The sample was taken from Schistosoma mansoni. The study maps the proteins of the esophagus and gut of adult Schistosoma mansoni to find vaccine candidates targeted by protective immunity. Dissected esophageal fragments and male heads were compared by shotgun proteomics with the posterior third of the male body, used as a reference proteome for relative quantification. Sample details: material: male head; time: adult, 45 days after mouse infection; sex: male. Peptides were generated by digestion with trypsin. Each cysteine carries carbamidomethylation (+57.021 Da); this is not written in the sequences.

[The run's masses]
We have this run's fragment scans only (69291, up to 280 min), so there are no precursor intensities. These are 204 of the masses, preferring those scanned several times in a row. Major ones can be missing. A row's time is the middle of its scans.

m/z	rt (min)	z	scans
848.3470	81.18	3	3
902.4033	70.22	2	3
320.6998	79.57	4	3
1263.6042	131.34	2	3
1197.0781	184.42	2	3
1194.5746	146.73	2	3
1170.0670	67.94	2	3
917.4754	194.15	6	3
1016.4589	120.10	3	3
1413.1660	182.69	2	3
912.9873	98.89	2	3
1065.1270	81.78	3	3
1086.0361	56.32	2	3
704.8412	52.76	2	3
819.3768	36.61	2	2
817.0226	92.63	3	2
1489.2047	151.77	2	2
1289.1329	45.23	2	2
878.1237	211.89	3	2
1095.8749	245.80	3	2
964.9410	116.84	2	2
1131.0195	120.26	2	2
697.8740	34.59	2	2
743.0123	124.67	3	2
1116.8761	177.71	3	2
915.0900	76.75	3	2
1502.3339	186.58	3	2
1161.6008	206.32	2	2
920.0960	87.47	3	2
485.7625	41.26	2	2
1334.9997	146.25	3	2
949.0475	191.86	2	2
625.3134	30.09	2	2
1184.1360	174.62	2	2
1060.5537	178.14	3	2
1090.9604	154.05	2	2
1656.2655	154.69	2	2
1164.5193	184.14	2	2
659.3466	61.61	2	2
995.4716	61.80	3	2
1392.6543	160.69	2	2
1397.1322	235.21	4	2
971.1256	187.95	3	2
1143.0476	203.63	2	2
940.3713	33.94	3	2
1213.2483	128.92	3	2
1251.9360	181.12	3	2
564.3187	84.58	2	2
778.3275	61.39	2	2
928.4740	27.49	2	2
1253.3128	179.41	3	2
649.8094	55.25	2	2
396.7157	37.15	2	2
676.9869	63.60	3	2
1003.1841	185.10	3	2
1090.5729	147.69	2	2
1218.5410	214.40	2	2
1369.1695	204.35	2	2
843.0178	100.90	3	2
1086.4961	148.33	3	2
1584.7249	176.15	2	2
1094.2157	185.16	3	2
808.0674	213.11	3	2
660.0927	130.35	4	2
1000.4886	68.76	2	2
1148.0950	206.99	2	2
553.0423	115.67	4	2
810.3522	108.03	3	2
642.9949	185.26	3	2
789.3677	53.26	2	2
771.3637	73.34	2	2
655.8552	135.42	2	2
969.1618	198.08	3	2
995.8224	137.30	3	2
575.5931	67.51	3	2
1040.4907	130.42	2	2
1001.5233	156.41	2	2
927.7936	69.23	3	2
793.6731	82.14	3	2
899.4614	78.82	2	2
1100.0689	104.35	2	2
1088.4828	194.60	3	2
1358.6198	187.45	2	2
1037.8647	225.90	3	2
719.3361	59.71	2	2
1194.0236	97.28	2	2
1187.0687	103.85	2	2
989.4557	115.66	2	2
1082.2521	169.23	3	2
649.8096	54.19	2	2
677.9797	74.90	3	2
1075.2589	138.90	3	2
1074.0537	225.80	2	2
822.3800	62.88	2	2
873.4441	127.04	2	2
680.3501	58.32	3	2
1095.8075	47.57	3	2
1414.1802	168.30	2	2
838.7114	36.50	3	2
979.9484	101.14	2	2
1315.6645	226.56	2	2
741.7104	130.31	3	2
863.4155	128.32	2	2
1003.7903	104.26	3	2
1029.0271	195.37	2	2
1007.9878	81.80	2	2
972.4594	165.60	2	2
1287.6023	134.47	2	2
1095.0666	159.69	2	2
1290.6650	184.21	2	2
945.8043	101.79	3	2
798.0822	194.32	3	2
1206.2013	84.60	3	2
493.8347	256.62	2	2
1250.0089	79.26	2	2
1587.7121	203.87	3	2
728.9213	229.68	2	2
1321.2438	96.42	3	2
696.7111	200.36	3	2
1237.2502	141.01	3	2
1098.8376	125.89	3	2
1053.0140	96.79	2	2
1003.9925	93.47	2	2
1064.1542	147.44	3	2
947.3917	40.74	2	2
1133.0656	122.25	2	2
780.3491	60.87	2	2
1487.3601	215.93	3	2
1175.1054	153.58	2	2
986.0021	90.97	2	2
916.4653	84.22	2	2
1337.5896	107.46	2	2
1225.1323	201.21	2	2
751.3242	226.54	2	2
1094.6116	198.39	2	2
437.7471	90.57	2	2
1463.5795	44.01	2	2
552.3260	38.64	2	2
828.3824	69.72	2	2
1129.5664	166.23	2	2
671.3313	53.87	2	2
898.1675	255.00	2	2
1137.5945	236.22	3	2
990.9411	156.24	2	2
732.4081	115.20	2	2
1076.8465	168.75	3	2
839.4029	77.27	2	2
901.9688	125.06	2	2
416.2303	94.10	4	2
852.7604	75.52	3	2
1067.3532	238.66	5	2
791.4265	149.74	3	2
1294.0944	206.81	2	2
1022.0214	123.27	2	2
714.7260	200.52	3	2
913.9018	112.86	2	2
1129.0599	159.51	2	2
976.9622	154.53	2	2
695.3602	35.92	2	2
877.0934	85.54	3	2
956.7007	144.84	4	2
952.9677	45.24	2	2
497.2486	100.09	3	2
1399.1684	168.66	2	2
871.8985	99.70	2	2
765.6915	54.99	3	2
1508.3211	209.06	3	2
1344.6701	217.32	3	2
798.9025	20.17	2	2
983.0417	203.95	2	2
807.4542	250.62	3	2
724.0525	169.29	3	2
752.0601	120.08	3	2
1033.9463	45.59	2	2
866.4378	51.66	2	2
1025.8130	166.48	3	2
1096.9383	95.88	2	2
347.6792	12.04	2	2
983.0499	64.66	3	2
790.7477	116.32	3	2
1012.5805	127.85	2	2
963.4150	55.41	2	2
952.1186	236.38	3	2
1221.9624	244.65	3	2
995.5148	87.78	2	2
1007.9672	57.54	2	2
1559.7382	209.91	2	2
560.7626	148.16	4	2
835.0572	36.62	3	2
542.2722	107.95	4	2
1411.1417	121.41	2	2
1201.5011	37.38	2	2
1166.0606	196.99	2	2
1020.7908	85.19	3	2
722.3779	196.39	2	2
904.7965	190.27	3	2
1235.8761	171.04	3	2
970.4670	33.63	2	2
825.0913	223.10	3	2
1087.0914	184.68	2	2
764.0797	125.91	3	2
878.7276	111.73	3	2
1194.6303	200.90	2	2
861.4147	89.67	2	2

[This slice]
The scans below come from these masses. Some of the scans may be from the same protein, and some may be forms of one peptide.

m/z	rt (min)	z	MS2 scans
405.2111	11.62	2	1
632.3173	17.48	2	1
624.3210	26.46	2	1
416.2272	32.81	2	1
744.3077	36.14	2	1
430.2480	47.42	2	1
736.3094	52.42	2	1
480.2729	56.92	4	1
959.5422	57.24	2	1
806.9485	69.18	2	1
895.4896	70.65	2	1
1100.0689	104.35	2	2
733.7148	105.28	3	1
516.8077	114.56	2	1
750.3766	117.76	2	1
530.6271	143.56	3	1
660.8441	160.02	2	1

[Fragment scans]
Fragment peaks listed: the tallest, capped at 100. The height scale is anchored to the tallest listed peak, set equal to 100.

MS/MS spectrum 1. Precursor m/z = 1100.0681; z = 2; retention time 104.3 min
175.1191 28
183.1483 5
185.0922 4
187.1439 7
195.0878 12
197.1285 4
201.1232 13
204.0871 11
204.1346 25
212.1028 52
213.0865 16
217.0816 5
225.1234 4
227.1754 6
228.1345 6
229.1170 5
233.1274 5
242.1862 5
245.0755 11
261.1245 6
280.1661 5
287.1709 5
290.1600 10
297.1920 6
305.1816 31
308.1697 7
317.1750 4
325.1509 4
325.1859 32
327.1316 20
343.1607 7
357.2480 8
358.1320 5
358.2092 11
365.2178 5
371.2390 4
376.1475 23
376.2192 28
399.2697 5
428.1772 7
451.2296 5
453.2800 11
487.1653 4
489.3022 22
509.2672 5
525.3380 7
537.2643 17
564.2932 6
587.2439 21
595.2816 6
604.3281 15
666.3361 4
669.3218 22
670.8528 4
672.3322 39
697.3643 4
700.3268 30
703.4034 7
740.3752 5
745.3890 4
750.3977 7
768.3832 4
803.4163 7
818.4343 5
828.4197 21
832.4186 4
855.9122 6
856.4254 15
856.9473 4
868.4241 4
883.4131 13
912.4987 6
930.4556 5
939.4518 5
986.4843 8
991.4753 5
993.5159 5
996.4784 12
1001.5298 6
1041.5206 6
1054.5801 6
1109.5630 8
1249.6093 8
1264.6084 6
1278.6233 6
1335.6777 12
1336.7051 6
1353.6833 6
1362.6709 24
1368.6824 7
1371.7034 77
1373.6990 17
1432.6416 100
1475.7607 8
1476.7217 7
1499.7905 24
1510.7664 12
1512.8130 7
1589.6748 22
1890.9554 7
Annotation: y2+ at 204.13, a2+ at 233.13, b2+ at 261.12, y3-H2O+ at 287.17, y3+ at 305.18, int(PNI) at 325.19, int(DPN) at 327.13, int(QVD) at 343.16, y4-H2O+ at 358.21, b3+ at 376.15, y4+ at 376.22, int(PNDT) at 428.18, int(PNIK) at 453.28, y5+ at 489.30, int(PDPNI) at 537.26, b5+ at 587.24, y6+ at 604.33, int(PNDTIQ) at 669.32, a6+ at 672.33, b6+ at 700.33, y7+ at 703.40, y14++ at 750.40, b7+ at 828.42, b15++ at 855.91, y17++ at 912.50, b17-NH3++ at 939.45, y13-H2O+ at 1353.68, b12+ at 1368.68, y13+ at 1371.70, y14+ at 1499.79
Possible identities:
1. YPDPNIKPNDTIQVDIATGK: 99%
Protein: 40S ribosomal protein S4 (G4VS96)

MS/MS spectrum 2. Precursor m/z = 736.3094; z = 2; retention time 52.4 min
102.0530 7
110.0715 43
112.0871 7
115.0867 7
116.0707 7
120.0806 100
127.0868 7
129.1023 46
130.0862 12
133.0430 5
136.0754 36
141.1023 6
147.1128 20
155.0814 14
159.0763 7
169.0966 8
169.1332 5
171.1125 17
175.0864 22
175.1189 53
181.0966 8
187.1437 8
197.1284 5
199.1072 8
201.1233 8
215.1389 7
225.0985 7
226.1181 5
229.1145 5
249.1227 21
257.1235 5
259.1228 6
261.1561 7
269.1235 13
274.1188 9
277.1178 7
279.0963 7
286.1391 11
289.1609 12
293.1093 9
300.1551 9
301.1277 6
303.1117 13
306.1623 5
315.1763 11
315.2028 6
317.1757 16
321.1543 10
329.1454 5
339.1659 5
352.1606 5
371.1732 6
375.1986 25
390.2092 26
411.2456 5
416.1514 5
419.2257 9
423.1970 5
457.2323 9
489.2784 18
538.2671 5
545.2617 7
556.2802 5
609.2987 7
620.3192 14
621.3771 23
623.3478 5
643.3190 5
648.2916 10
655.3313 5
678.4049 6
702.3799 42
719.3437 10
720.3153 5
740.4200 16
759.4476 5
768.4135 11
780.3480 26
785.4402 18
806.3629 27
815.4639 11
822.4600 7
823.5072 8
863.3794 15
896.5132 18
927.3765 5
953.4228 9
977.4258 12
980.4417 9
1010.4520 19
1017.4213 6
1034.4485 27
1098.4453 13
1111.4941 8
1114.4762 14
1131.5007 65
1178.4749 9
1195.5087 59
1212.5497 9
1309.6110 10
Annotation: immonium R-NH3 at 112.09, immonium F at 120.08, immonium C(cam) at 133.04, y1+ at 175.12, a2+ at 249.12, int(PGN) at 269.12, b2+ at 277.12, y3+ at 289.16, y4+ at 390.21, y5+ at 489.28, y6+ at 620.32, y7+ at 780.35, y8-CH4SO+ at 863.38, y8+ at 927.38, y9-CH4SO+ at 977.43, y10-CH4SO+ at 1034.45, y10+ at 1098.45, y11-CH4SO+ at 1131.50, y11-NH3+ at 1178.47, y11+ at 1195.51
Possible identities:
1. FEPGNM[Oxidation]CMVTGGR: 99%
Protein: 40S ribosomal protein S4 (G4VS96)
Probably co-isolated: HYRPTIKPTTGFSASADAER, charge 3, m/z 735.71; its peaks: b2+ at 301.13, y3+ at 375.20, b3+ at 457.23, y6+ at 648.29, b5+ at 655.33, b6+ at 768.41, y8+ at 806.36, b7+ at 896.51, y10+ at 1010.45, y11+ at 1111.49, y12+ at 1212.55

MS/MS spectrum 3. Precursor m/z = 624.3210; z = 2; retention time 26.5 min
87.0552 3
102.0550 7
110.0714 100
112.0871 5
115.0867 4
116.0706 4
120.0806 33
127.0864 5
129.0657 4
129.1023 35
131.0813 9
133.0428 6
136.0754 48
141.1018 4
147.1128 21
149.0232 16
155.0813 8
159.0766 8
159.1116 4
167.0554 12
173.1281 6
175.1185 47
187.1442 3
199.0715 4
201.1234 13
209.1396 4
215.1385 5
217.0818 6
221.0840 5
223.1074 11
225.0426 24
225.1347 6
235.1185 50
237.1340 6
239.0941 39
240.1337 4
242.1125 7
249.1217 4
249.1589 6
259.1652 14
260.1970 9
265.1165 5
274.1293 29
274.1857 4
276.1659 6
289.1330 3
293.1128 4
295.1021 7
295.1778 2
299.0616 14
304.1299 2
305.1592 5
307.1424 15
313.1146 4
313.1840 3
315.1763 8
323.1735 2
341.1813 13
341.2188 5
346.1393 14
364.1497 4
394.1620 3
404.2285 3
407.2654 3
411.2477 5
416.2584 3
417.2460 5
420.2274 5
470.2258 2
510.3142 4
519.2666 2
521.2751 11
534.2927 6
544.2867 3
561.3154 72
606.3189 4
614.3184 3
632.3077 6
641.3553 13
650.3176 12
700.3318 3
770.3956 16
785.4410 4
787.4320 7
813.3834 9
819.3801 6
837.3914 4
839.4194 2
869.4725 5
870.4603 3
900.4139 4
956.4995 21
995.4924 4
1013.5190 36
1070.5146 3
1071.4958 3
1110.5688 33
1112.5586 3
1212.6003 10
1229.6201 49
Annotation: immonium E at 102.06, immonium H at 110.07, immonium R-NH3 at 112.09, y1+ at 175.12, b2+ at 235.12, int(PGS) at 242.11, b3-H2O+ at 274.13, y2+ at 274.19, int(PGSV) at 341.18, y3+ at 411.25, int(PGSVE) at 470.23, y4+ at 510.31, y5+ at 641.36, y6+ at 770.40, b8-H2O+ at 819.38, b8+ at 837.39, y7+ at 869.47, y8+ at 956.50, y9+ at 1013.52, y10+ at 1110.57
Possible identities:
1. HPGSVEMVHVR: 99%
Protein: 40S ribosomal protein S4 (G4VS96)

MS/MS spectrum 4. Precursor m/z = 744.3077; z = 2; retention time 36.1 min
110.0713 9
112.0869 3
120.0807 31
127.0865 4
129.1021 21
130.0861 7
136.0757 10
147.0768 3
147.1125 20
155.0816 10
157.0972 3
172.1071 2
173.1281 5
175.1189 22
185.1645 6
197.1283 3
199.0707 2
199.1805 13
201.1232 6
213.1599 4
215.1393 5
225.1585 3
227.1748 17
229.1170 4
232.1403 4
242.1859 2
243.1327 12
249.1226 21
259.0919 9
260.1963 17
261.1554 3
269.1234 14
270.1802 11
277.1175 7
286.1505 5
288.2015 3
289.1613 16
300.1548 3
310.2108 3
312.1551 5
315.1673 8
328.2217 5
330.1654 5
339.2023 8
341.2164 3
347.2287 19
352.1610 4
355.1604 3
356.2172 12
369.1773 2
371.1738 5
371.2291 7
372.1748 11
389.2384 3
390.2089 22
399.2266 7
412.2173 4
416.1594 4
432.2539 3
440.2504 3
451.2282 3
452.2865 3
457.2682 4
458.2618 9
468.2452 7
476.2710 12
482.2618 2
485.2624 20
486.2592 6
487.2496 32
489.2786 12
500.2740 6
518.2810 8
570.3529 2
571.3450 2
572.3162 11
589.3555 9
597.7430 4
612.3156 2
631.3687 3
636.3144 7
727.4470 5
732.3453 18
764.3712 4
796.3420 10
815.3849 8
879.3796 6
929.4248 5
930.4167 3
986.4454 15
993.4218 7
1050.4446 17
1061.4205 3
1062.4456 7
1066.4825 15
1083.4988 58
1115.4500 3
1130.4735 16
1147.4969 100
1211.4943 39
Compared with scan 2, the neutral mass is about 16.00 Da heavier. The peaks in common include scan 2's b2+, y1+, y3+, y4+ and y5+. Shifted by that mass: that scan's y6+ to 636.31, y7+ to 796.34, y11+ to 1211.49.
Annotation: immonium R-NH3 at 112.09, immonium F at 120.08, y1+ at 175.12, y2+ at 232.14, a2+ at 249.12, b2+ at 277.12, y3+ at 289.16, y4+ at 390.21, y5+ at 489.28, y6-CH4SO+ at 572.32, y11-NH3++ at 597.74, y6+ at 636.31, y7-CH4SO+ at 732.35, y7+ at 796.34, y8-CH4SO+ at 879.38, y9-CH4SO+ at 993.42, y10-CH4SO+ at 1050.44, y11-CH4SO+ at 1147.50, y11+ at 1211.49
Possible identities:
1. FEPGNM[Oxidation]CM[Oxidation]VTGGR: 99%
Protein: 40S ribosomal protein S4 (G4VS96)

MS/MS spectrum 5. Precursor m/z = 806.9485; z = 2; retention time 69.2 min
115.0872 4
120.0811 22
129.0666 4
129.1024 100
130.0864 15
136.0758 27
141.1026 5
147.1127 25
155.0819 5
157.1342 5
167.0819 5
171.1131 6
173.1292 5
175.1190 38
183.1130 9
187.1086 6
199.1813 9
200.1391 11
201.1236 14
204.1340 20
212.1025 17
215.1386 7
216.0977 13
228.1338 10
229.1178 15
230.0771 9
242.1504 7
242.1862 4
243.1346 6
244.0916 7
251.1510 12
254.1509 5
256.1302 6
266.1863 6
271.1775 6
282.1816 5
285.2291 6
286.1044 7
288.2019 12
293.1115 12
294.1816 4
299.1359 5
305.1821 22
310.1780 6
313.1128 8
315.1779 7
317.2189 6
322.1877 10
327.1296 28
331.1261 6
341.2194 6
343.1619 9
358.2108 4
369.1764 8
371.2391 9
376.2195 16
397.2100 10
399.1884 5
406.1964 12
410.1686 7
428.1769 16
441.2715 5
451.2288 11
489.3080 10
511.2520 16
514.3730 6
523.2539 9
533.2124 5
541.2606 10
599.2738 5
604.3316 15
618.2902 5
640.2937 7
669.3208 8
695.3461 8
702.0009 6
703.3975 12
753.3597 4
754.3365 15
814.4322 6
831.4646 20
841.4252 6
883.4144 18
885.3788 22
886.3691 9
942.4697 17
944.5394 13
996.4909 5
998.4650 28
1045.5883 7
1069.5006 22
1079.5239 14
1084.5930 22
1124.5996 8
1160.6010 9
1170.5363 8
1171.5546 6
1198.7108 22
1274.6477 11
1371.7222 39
Compared with scan 1, the neutral mass is about 586.24 Da lighter. Recurring here: scan 1's y2+, y3+, y4+, y5+, y6+, y7+ and y13+. Moved by the same mass: scan 1's b7+ to 242.19 (b2+ here).
Annotation: y1-H2O+ at 129.10, y1-NH3+ at 130.09, y1+ at 147.11, y2-NH3+ at 187.11, y2+ at 204.13, b2+ at 242.19, y3+ at 305.18, int(NDT-H2O) at 313.11, int(PND) at 327.13, int(NDT) at 331.13, int(IQV) at 341.22, int(QVD) at 343.16, y4-H2O+ at 358.21, y4+ at 376.22, int(PNDT) at 428.18, y5+ at 489.31, int(PNDTI) at 541.26, y6+ at 604.33, int(PNDTIQ) at 669.32, y7+ at 703.40, y8-NH3+ at 814.43, y8+ at 831.46, y9+ at 944.54, y10+ at 1045.59, b10+ at 1124.60, y12+ at 1274.65, y13+ at 1371.72
Possible identities:
1. IKPNDTIQVDIATGK: 99%
Protein: 40S ribosomal protein S4 (G4VS96)

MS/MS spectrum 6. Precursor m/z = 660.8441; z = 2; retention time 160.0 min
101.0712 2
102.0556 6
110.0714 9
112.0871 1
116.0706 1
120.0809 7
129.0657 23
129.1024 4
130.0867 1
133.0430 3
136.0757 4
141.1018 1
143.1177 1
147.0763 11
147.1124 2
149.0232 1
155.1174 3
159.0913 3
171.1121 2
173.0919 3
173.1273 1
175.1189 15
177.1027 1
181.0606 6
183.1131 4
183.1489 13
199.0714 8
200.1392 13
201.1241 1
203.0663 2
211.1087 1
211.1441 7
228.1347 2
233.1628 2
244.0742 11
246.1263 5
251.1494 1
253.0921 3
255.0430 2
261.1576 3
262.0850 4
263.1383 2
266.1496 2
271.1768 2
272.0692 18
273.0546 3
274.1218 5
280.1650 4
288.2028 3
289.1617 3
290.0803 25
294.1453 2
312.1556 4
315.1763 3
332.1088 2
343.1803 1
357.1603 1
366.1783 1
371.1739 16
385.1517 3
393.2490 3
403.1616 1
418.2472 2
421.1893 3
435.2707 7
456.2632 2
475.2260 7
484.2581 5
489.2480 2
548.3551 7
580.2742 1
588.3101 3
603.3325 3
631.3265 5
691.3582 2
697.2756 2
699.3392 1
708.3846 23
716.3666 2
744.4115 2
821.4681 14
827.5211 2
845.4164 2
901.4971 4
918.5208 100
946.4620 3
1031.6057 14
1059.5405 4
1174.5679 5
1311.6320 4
Annotation: a1+ at 102.06, immonium R-NH3 at 112.09, immonium F at 120.08, immonium C(cam) at 133.04, y1+ at 175.12, int(LP-CO) at 183.15, int(LP) at 211.14, int(IF-CO) at 233.16, int(CL-CO) at 246.13, int(IF) at 261.16, a2+ at 262.09, y2-NH3+ at 271.18, b2-H2O+ at 272.07, int(CL) at 274.12, y2+ at 288.20, b2+ at 290.08, int(CLP) at 371.17, b3-H2O+ at 385.15, b3+ at 403.16, y3-NH3+ at 418.25, int(CIF) at 421.19, y3+ at 435.27, int(CLPL) at 484.26, y4+ at 548.36, int(PLCIF) at 631.33, y5-NH3+ at 691.36, y5+ at 708.38, int(PLCIFL) at 744.41, y6+ at 821.47, y7-NH3+ at 901.50, y7+ at 918.52, y8+ at 1031.61
Possible identities:
1. ECLPLCIFLR: 99%
Protein: 40S ribosomal protein S4 (G4VS96)

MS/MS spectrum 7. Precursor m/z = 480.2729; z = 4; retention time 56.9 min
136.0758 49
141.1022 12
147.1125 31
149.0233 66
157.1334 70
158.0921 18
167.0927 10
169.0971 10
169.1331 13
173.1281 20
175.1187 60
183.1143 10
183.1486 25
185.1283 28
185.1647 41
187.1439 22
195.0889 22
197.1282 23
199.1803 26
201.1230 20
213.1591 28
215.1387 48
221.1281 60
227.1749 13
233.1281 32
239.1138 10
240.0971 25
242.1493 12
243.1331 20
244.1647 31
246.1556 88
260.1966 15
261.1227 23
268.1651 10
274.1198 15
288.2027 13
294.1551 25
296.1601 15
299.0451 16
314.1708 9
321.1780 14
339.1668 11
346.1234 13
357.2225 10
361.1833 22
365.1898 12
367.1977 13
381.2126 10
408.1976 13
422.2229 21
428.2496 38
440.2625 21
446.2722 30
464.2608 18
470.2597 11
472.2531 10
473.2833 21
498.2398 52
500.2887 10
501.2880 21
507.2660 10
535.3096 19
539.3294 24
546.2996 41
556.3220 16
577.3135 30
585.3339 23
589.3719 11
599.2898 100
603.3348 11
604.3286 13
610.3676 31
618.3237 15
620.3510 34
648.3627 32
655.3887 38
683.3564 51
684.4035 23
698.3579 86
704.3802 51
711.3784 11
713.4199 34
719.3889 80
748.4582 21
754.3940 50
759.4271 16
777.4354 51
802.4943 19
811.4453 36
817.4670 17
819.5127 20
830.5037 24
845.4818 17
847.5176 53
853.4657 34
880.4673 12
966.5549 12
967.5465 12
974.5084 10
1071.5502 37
Annotation: immonium Y at 136.08, y1-NH3+ at 158.09, y1+ at 175.12, y2+ at 246.16, int(VGH) at 294.16, y3+ at 361.18, y4+ at 498.24, y10-NH3++ at 577.31, y5+ at 599.29, y6+ at 698.36, y13++ at 711.38, b8+ at 748.46, y7+ at 811.45, b9+ at 847.52, y8+ at 974.51, y9+ at 1071.55
Possible identities:
1. KVLVGHGGVPYIVTHDAR: 99%
Protein: 40S ribosomal protein S4 (G4VS96)

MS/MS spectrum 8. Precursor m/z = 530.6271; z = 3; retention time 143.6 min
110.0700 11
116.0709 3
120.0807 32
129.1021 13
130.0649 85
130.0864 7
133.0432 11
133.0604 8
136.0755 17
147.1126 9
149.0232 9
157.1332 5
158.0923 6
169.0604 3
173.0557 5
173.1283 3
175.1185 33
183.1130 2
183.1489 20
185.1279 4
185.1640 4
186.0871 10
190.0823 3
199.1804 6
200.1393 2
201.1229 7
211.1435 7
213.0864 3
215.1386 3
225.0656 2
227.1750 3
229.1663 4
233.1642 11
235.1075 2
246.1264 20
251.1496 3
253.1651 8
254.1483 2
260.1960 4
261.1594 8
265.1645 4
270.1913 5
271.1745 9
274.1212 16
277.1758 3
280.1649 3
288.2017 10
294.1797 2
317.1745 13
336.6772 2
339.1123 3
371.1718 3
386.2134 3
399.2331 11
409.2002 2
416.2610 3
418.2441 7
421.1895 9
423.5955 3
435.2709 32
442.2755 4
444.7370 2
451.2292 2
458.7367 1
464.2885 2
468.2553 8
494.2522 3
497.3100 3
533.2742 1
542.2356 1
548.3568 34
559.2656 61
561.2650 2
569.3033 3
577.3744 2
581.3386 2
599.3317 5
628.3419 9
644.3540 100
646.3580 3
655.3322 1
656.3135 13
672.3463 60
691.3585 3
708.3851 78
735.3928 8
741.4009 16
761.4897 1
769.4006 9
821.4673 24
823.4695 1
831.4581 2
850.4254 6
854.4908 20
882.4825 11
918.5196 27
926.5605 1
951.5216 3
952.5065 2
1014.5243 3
Compared with scan 6, this peptide measures about 269.19 Da heavier. Recurring here: scan 6's y1+, y2+, y3+, y4+, y5+, y6+ and y7+. Moved by the same mass: that scan's b2+ to 559.27 (b4+ here), b3+ to 672.35 (b5+ here).
Annotation: immonium F at 120.08, immonium C(cam) at 133.04, y1-NH3+ at 158.09, y1+ at 175.12, int(LP-CO) at 183.15, int(LP) at 211.14, int(IF-CO) at 233.16, int(CL-CO) at 246.13, b2-NH3+ at 253.17, int(IF) at 261.16, b2+ at 270.19, y2-NH3+ at 271.17, int(CL) at 274.12, y2+ at 288.20, b5++ at 336.68, int(CLP) at 371.17, b3+ at 399.23, y3-NH3+ at 418.24, int(CIF) at 421.19, y3+ at 435.27, b4-NH3+ at 542.24, y4+ at 548.36, b4+ at 559.27, a5+ at 644.35, b5+ at 672.35, y5-NH3+ at 691.36, y5+ at 708.39, a6+ at 741.40, b6+ at 769.40, y6+ at 821.47, a7+ at 854.49, b7+ at 882.48, y7+ at 918.52
Possible identities:
1. LRECLPLCIFLR: 99%
Protein: 40S ribosomal protein S4 (G4VS96)

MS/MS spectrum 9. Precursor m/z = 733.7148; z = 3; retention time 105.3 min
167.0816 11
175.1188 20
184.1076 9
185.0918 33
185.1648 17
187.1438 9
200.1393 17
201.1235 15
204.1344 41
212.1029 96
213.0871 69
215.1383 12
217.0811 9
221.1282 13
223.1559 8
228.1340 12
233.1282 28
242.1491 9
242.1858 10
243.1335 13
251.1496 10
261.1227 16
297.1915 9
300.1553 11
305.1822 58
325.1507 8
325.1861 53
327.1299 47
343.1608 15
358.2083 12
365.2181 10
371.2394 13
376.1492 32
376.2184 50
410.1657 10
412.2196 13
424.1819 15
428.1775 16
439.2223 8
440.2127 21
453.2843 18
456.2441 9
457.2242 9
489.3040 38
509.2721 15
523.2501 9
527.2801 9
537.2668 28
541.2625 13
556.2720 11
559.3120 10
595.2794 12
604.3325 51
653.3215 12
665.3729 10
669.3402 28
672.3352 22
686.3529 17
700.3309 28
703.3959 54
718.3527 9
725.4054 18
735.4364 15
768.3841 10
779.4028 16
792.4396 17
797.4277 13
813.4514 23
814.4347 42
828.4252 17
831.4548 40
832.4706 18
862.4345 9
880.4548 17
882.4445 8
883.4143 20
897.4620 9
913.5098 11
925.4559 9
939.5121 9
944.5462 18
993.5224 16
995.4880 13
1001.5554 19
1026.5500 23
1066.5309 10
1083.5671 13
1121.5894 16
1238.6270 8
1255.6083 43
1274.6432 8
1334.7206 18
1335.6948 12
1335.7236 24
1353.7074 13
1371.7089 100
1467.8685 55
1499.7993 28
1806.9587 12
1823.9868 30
The same neutral mass as scan 1, in a different charge state. The peaks in common include that scan's y2+, y3+, y4+, y5+, y6+, y7+, y13+ and y14+.
Annotation: y2+ at 204.13, a2+ at 233.13, b2+ at 261.12, int(DIA) at 300.16, y3+ at 305.18, int(PNI) at 325.19, int(DPN) at 327.13, int(QVD) at 343.16, y4-H2O+ at 358.21, b3+ at 376.15, y4+ at 376.22, int(PDPN) at 424.18, int(PNDT) at 428.18, int(DPNI) at 440.21, int(PNIK) at 453.28, int(IQVD) at 456.24, y5+ at 489.30, int(PDPNI) at 537.27, int(PNDTI) at 541.26, y6+ at 604.33, a6+ at 672.34, y13++ at 686.35, b6+ at 700.33, y7+ at 703.40, y8-H2O+ at 813.45, y8-NH3+ at 814.43, b7+ at 828.43, y8+ at 831.45, y9+ at 944.55, b11+ at 1255.61, y12+ at 1274.64, y13-H2O+ at 1353.71, y13+ at 1371.71, y14+ at 1499.80, y17-NH3+ at 1806.96, y17+ at 1823.99
Possible identities:
1. YPDPNIKPNDTIQVDIATGK: 99%
Protein: 40S ribosomal protein S4 (G4VS96)

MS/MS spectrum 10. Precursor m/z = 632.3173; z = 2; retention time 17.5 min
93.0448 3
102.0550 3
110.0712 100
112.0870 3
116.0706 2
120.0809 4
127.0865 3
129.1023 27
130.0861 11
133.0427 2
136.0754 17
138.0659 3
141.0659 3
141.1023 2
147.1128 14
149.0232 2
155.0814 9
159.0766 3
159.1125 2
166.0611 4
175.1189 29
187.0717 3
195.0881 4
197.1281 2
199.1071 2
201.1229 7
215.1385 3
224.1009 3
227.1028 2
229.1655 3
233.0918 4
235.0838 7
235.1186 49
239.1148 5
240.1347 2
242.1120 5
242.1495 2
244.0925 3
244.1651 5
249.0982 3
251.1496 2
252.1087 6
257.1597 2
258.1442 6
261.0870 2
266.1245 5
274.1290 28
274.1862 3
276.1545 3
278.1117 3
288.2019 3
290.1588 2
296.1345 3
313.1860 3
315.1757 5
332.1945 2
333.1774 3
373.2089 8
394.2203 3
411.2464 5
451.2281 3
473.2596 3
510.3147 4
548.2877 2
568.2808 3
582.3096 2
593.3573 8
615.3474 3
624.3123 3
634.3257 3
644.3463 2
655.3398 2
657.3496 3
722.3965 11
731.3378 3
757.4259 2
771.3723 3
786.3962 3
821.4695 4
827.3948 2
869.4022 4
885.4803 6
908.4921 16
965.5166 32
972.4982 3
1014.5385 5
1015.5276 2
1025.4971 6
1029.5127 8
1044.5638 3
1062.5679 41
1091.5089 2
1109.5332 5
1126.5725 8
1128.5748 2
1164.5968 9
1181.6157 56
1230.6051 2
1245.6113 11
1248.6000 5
Relative to scan 3, the neutral mass is about 15.99 Da heavier. Shared peaks include scan 3's b2+, y1+, y2+, y3+ and y4+. Shifted by that mass: scan 3's y5+ to 657.35, y6+ to 786.40, y8+ to 972.50, y9+ to 1029.51, y10+ to 1126.57.
Annotation: immonium E at 102.06, immonium H at 110.07, immonium R-NH3 at 112.09, y1+ at 175.12, int(PGS-H2O) at 224.10, b2+ at 235.12, int(PGS) at 242.11, y2-NH3+ at 257.16, b3-H2O+ at 274.13, y2+ at 274.19, y3-NH3+ at 394.22, y3+ at 411.25, y4+ at 510.31, y5+ at 657.35, y6-CH4SO+ at 722.40, y6+ at 786.40, y8-CH4SO+ at 908.49, y9-CH4SO+ at 965.52, y8+ at 972.50, y9+ at 1029.51, y10-CH4SO+ at 1062.57, y10-NH3+ at 1109.53, y10+ at 1126.57
Possible identities:
1. HPGSVEM[Oxidation]VHVR: 99%
Protein: 40S ribosomal protein S4 (G4VS96)

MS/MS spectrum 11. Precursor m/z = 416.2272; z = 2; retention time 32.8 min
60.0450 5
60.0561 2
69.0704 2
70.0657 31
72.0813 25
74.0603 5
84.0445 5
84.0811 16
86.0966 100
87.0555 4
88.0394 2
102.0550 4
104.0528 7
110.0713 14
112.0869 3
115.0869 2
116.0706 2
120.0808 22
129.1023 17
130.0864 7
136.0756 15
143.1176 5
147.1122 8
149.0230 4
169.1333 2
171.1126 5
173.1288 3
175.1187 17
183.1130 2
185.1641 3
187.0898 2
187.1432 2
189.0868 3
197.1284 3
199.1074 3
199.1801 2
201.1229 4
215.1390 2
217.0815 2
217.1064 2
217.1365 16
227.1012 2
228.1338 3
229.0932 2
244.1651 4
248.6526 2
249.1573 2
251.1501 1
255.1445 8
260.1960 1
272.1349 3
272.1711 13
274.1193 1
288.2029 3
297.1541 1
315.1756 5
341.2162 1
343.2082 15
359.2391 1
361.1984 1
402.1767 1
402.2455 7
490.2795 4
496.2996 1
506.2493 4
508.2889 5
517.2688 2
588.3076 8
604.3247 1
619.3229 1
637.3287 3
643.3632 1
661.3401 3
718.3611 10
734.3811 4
Annotation: immonium P at 70.07, immonium L/I at 86.10, immonium N at 87.06, immonium R-NH3 at 112.09, immonium F at 120.08, a2+ at 143.12, b2+ at 171.11, y1+ at 175.12, b3+ at 228.13, int(GGN) at 229.09, y2-NH3+ at 255.14, y2+ at 272.17, y3+ at 343.21, y4+ at 490.28, y5+ at 604.32, y6+ at 661.34, y7+ at 718.36
Possible identities:
1. LGGNFAPR: 99%
Protein: 40S ribosomal protein S4 (G4VS96)

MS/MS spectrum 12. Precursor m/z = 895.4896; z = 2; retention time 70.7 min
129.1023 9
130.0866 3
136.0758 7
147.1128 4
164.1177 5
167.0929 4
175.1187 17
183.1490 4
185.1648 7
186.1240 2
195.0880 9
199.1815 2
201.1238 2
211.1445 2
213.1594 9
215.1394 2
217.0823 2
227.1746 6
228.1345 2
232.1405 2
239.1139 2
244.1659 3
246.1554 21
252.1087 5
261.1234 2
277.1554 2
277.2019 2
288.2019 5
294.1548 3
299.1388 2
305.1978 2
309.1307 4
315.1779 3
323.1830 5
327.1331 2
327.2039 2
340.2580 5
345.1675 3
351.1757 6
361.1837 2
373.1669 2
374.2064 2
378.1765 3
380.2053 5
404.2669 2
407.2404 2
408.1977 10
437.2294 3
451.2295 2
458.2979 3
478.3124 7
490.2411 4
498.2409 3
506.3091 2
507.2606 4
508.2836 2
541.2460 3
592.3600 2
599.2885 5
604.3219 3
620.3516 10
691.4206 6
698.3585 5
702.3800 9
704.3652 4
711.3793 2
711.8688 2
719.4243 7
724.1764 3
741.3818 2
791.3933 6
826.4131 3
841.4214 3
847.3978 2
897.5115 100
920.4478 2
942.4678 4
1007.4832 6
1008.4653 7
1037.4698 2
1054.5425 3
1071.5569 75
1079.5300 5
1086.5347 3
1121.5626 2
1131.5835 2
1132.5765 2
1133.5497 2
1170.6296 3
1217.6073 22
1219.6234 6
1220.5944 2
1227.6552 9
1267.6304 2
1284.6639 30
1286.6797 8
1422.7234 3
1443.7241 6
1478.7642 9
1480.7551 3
Relative to scan 7, the neutral mass is about 128.10 Da lighter. Recurring here: scan 7's y1+, y2+, y3+, y4+, y5+, y6+, y9+ and y13++. Moved by the same mass: that scan's b8+ to 620.35 (b7+ here), b9+ to 719.42 (b8+ here).
Annotation: immonium Y at 136.08, y1+ at 175.12, a2+ at 185.16, b2+ at 213.16, y2+ at 246.16, int(GHG) at 252.11, int(VGH) at 294.15, int(GHGG) at 309.13, int(VGHG) at 351.18, y3+ at 361.18, int(PYI) at 374.21, int(LVGH) at 407.24, a5+ at 478.31, y4+ at 498.24, b5+ at 506.31, a7+ at 592.36, y5+ at 599.29, b7+ at 620.35, a8+ at 691.42, y6+ at 698.36, y13++ at 711.38, b8+ at 719.42, y9-NH3+ at 1054.54, y9+ at 1071.56, y10+ at 1170.63, y11+ at 1227.66, y12-NH3+ at 1267.63, y12+ at 1284.66, y14+ at 1478.76
Possible identities:
1. VLVGHGGVPYIVTHDAR: 99%
Protein: 40S ribosomal protein S4 (G4VS96)

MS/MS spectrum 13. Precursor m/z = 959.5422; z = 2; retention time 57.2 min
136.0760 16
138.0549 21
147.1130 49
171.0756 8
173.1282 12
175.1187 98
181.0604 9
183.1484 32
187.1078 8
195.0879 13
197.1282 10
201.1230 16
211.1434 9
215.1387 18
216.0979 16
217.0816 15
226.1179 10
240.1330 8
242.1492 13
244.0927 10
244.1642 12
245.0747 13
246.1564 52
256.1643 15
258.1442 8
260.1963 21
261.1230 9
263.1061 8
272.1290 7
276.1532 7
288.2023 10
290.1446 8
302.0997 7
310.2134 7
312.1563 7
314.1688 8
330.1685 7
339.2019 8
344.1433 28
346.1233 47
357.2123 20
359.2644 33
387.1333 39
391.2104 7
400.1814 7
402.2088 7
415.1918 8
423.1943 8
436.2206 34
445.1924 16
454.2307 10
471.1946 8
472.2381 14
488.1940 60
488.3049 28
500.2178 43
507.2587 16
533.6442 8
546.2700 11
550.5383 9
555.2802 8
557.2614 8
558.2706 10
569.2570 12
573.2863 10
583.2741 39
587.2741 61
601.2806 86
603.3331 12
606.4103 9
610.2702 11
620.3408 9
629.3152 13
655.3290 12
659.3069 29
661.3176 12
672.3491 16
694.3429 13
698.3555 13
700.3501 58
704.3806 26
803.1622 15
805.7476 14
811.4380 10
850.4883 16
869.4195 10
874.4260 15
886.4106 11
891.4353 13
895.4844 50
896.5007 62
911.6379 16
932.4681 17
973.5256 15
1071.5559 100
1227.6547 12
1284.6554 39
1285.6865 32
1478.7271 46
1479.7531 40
The same neutral mass as scan 7, in a different charge state and at about the same time. Recurring here: scan 7's y1+, y2+, y6+, y7+ and y9+.
Annotation: immonium Y at 136.08, y1+ at 175.12, b2-NH3+ at 211.14, y2+ at 246.16, y6+ at 698.36, y7+ at 811.44, y17++ at 895.48, y9+ at 1071.56, y11+ at 1227.65, y12+ at 1284.66, y14+ at 1478.73
Possible identities:
1. KVLVGHGGVPYIVTHDAR: 90%
Protein: 40S ribosomal protein S4 (G4VS96)

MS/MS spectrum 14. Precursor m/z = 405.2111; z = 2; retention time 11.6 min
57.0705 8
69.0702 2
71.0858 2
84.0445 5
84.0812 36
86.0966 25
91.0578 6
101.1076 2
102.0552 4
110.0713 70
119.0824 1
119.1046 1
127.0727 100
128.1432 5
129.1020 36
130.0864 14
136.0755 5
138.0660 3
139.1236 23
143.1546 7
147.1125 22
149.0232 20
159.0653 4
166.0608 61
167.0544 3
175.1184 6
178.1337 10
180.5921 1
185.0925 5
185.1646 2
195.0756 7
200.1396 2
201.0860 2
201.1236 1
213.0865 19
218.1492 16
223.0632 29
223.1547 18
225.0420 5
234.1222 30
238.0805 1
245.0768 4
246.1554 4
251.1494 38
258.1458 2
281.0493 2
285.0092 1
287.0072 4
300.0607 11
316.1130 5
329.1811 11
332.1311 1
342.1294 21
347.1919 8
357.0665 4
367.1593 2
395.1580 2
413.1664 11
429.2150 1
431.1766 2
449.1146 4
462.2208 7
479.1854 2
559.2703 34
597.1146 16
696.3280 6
Annotation: immonium E-H2O at 84.04, immonium K-NH3 at 84.08, immonium L/I at 86.10, immonium K at 101.11, immonium E at 102.06, immonium H at 110.07, y1-H2O+ at 129.10, y1-NH3+ at 130.09, y1+ at 147.11, y2-H2O+ at 200.14, y2-NH3+ at 201.12, y2+ at 218.15, a2+ at 223.15, b2+ at 251.15, int(DEA) at 316.11, y3-H2O+ at 329.18, int(PDE) at 342.13, y3+ at 347.19, int(PDEA) at 413.17, y4+ at 462.22, int(HPDE) at 479.19, y5+ at 559.27, y6+ at 696.33
Possible identities:
1. IHPDEAK: 99%
Protein: 40S ribosomal protein S4 (G4VS96)

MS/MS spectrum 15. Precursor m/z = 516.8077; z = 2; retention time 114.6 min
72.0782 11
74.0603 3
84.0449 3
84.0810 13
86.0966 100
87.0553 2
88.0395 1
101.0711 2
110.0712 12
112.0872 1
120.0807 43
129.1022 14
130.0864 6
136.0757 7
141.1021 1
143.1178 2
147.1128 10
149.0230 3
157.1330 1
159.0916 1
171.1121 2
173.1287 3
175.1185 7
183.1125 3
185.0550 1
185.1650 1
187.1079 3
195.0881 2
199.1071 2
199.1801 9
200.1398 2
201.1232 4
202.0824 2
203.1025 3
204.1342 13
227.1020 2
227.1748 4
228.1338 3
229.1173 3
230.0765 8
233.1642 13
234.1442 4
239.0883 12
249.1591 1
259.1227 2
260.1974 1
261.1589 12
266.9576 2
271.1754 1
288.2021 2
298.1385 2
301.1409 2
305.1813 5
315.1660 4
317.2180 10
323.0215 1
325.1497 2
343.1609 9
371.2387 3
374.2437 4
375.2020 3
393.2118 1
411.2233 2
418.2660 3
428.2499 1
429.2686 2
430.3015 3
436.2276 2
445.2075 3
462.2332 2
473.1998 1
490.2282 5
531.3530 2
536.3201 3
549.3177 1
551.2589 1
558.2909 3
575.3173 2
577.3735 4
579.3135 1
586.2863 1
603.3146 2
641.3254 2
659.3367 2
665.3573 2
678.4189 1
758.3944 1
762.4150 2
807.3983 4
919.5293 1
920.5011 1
Annotation: immonium K-NH3 at 84.08, immonium L/I at 86.10, immonium N at 87.06, immonium F at 120.08, y1-H2O+ at 129.10, y1-NH3+ at 130.09, int(IG-CO) at 143.12, y1+ at 147.11, int(IG) at 171.11, y2-NH3+ at 187.11, int(II-CO) at 199.18, int(NI-CO) at 200.14, a2+ at 201.12, int(N[Deamidated]N-CO) at 202.08, y2+ at 204.13, int(II) at 227.17, int(NI) at 228.13, b2+ at 229.12, int(N[Deamidated]N) at 230.08, int(IF-CO) at 233.16, int(IF) at 261.16, a3+ at 315.17, y3+ at 317.22, b3-H2O+ at 325.15, b3+ at 343.16, int(IFI) at 374.24, int(NIF) at 375.20, y4+ at 430.30, int(N[Deamidated]NIF) at 490.23, a5+ at 575.32, y5+ at 577.37, b5-NH3+ at 586.29, b5+ at 603.31, y8+ at 919.53
Possible identities:
1. LN[Deamidated]NIFIIGK: 75%
2. LNN[Deamidated]IFIIGK: 25%
Protein: 40S ribosomal protein S4 (G4VS96)

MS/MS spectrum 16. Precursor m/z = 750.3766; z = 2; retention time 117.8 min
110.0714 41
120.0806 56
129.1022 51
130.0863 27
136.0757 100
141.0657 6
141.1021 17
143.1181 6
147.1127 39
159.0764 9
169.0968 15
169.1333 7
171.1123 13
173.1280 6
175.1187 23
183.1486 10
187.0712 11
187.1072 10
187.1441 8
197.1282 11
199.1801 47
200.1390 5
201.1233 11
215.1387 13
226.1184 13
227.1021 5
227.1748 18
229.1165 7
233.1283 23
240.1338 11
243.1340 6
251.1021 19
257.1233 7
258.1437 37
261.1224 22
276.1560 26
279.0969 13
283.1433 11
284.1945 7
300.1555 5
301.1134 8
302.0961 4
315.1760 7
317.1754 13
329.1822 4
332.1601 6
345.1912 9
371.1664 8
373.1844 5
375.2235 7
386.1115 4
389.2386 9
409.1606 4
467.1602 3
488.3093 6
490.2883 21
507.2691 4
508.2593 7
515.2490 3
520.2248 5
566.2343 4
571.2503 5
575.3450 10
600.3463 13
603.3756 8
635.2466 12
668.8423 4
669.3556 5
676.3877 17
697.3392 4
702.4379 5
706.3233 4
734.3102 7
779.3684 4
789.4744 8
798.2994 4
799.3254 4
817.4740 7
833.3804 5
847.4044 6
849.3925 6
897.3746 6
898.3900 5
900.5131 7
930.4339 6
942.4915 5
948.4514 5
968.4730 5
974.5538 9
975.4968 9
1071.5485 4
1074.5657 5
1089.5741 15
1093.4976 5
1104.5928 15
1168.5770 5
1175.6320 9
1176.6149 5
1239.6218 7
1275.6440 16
Annotation: immonium F at 120.08, y1-H2O+ at 129.10, y1-NH3+ at 130.09, immonium Y at 136.08, y1+ at 147.11, int(PAG) at 226.12, a2+ at 233.13, y2-H2O+ at 258.14, b2+ at 261.12, y2+ at 276.16, b3+ at 332.16, b4-H2O+ at 371.17, int(PAGF) at 373.18, y3+ at 389.24, int(GFM[Oxidation]D) at 467.16, y4+ at 490.29, int(PAGFM[Oxidation]) at 520.22, y5+ at 603.38, int(PAGFM[Oxidation]D) at 635.25, y12++ at 668.84, y6+ at 702.44, b7-CH4SO+ at 734.31, b7+ at 798.30, y7+ at 817.47, b8-CH4SO+ at 833.38, b8+ at 897.37, b10-H2O+ at 1093.50, y10-CH4SO+ at 1104.59, y10+ at 1168.58, y11-CH4SO+ at 1175.63, y11+ at 1239.62
Possible identities:
1. YPAGFM[Oxidation]DVITIEK: 99%
Protein: 40S ribosomal protein S4 (G4VS96)

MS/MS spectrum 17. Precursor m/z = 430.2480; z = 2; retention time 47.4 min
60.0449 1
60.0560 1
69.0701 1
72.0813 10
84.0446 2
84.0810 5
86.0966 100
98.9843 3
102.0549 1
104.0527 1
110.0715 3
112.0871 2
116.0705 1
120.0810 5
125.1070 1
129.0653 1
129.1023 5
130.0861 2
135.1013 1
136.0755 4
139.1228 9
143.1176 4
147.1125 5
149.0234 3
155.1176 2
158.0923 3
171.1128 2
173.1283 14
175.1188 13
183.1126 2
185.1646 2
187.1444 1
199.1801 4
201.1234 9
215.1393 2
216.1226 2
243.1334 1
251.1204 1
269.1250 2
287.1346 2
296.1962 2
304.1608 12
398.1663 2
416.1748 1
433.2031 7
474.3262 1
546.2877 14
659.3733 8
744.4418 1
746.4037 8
Annotation: immonium S at 60.04, immonium E-H2O at 84.04, immonium L/I at 86.10, immonium E at 102.05, immonium R-NH3 at 112.09, y1-NH3+ at 158.09, a2+ at 173.13, y1+ at 175.12, b2-H2O+ at 183.11, b2+ at 201.12, int(IE-CO) at 215.14, int(IE) at 243.13, y2-NH3+ at 287.13, b3-H2O+ at 296.20, y2+ at 304.16, y3-NH3+ at 416.17, y3+ at 433.20, y4+ at 546.29, y5+ at 659.37, y6+ at 746.40
Possible identities:
1. LSIIEER: 98%
Protein: 40S ribosomal protein S4 (G4VS96)

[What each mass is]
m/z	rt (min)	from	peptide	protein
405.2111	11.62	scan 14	IHPDEAK	40S ribosomal protein S4 (G4VS96)
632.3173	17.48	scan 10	HPGSVEM[Oxidation]VHVR	40S ribosomal protein S4 (G4VS96)
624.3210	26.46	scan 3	HPGSVEMVHVR	40S ribosomal protein S4 (G4VS96)
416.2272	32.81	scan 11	LGGNFAPR	40S ribosomal protein S4 (G4VS96)
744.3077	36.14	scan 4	FEPGNM[Oxidation]CM[Oxidation]VTGGR	40S ribosomal protein S4 (G4VS96)
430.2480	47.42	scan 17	LSIIEER	40S ribosomal protein S4 (G4VS96)
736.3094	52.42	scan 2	FEPGNM[Oxidation]CMVTGGR	40S ribosomal protein S4 (G4VS96)
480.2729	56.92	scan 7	KVLVGHGGVPYIVTHDAR	40S ribosomal protein S4 (G4VS96)
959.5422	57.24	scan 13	KVLVGHGGVPYIVTHDAR	40S ribosomal protein S4 (G4VS96)
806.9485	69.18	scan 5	IKPNDTIQVDIATGK	40S ribosomal protein S4 (G4VS96)
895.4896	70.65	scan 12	VLVGHGGVPYIVTHDAR	40S ribosomal protein S4 (G4VS96)
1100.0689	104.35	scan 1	YPDPNIKPNDTIQVDIATGK	40S ribosomal protein S4 (G4VS96)
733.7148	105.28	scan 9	YPDPNIKPNDTIQVDIATGK	40S ribosomal protein S4 (G4VS96)
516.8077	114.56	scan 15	LN[Deamidated]NIFIIGK (site uncertain)	40S ribosomal protein S4 (G4VS96)
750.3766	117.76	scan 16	YPAGFM[Oxidation]DVITIEK	40S ribosomal protein S4 (G4VS96)
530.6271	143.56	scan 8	LRECLPLCIFLR	40S ribosomal protein S4 (G4VS96)
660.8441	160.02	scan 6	ECLPLCIFLR	40S ribosomal protein S4 (G4VS96)

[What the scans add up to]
- Scans 1, 2, 3, 4, 5, 6, 7, 8, 9, 10, 11, 12, 13, 14, 15, 16 and 17: 13 peptides of 40S ribosomal protein S4 (G4VS96). These scans cover residues 24-31, 39-50, 83-95, 115-121, 129-146, 150-169, 176-188, 202-212, 223-231 and 247-253 of its 264 residues.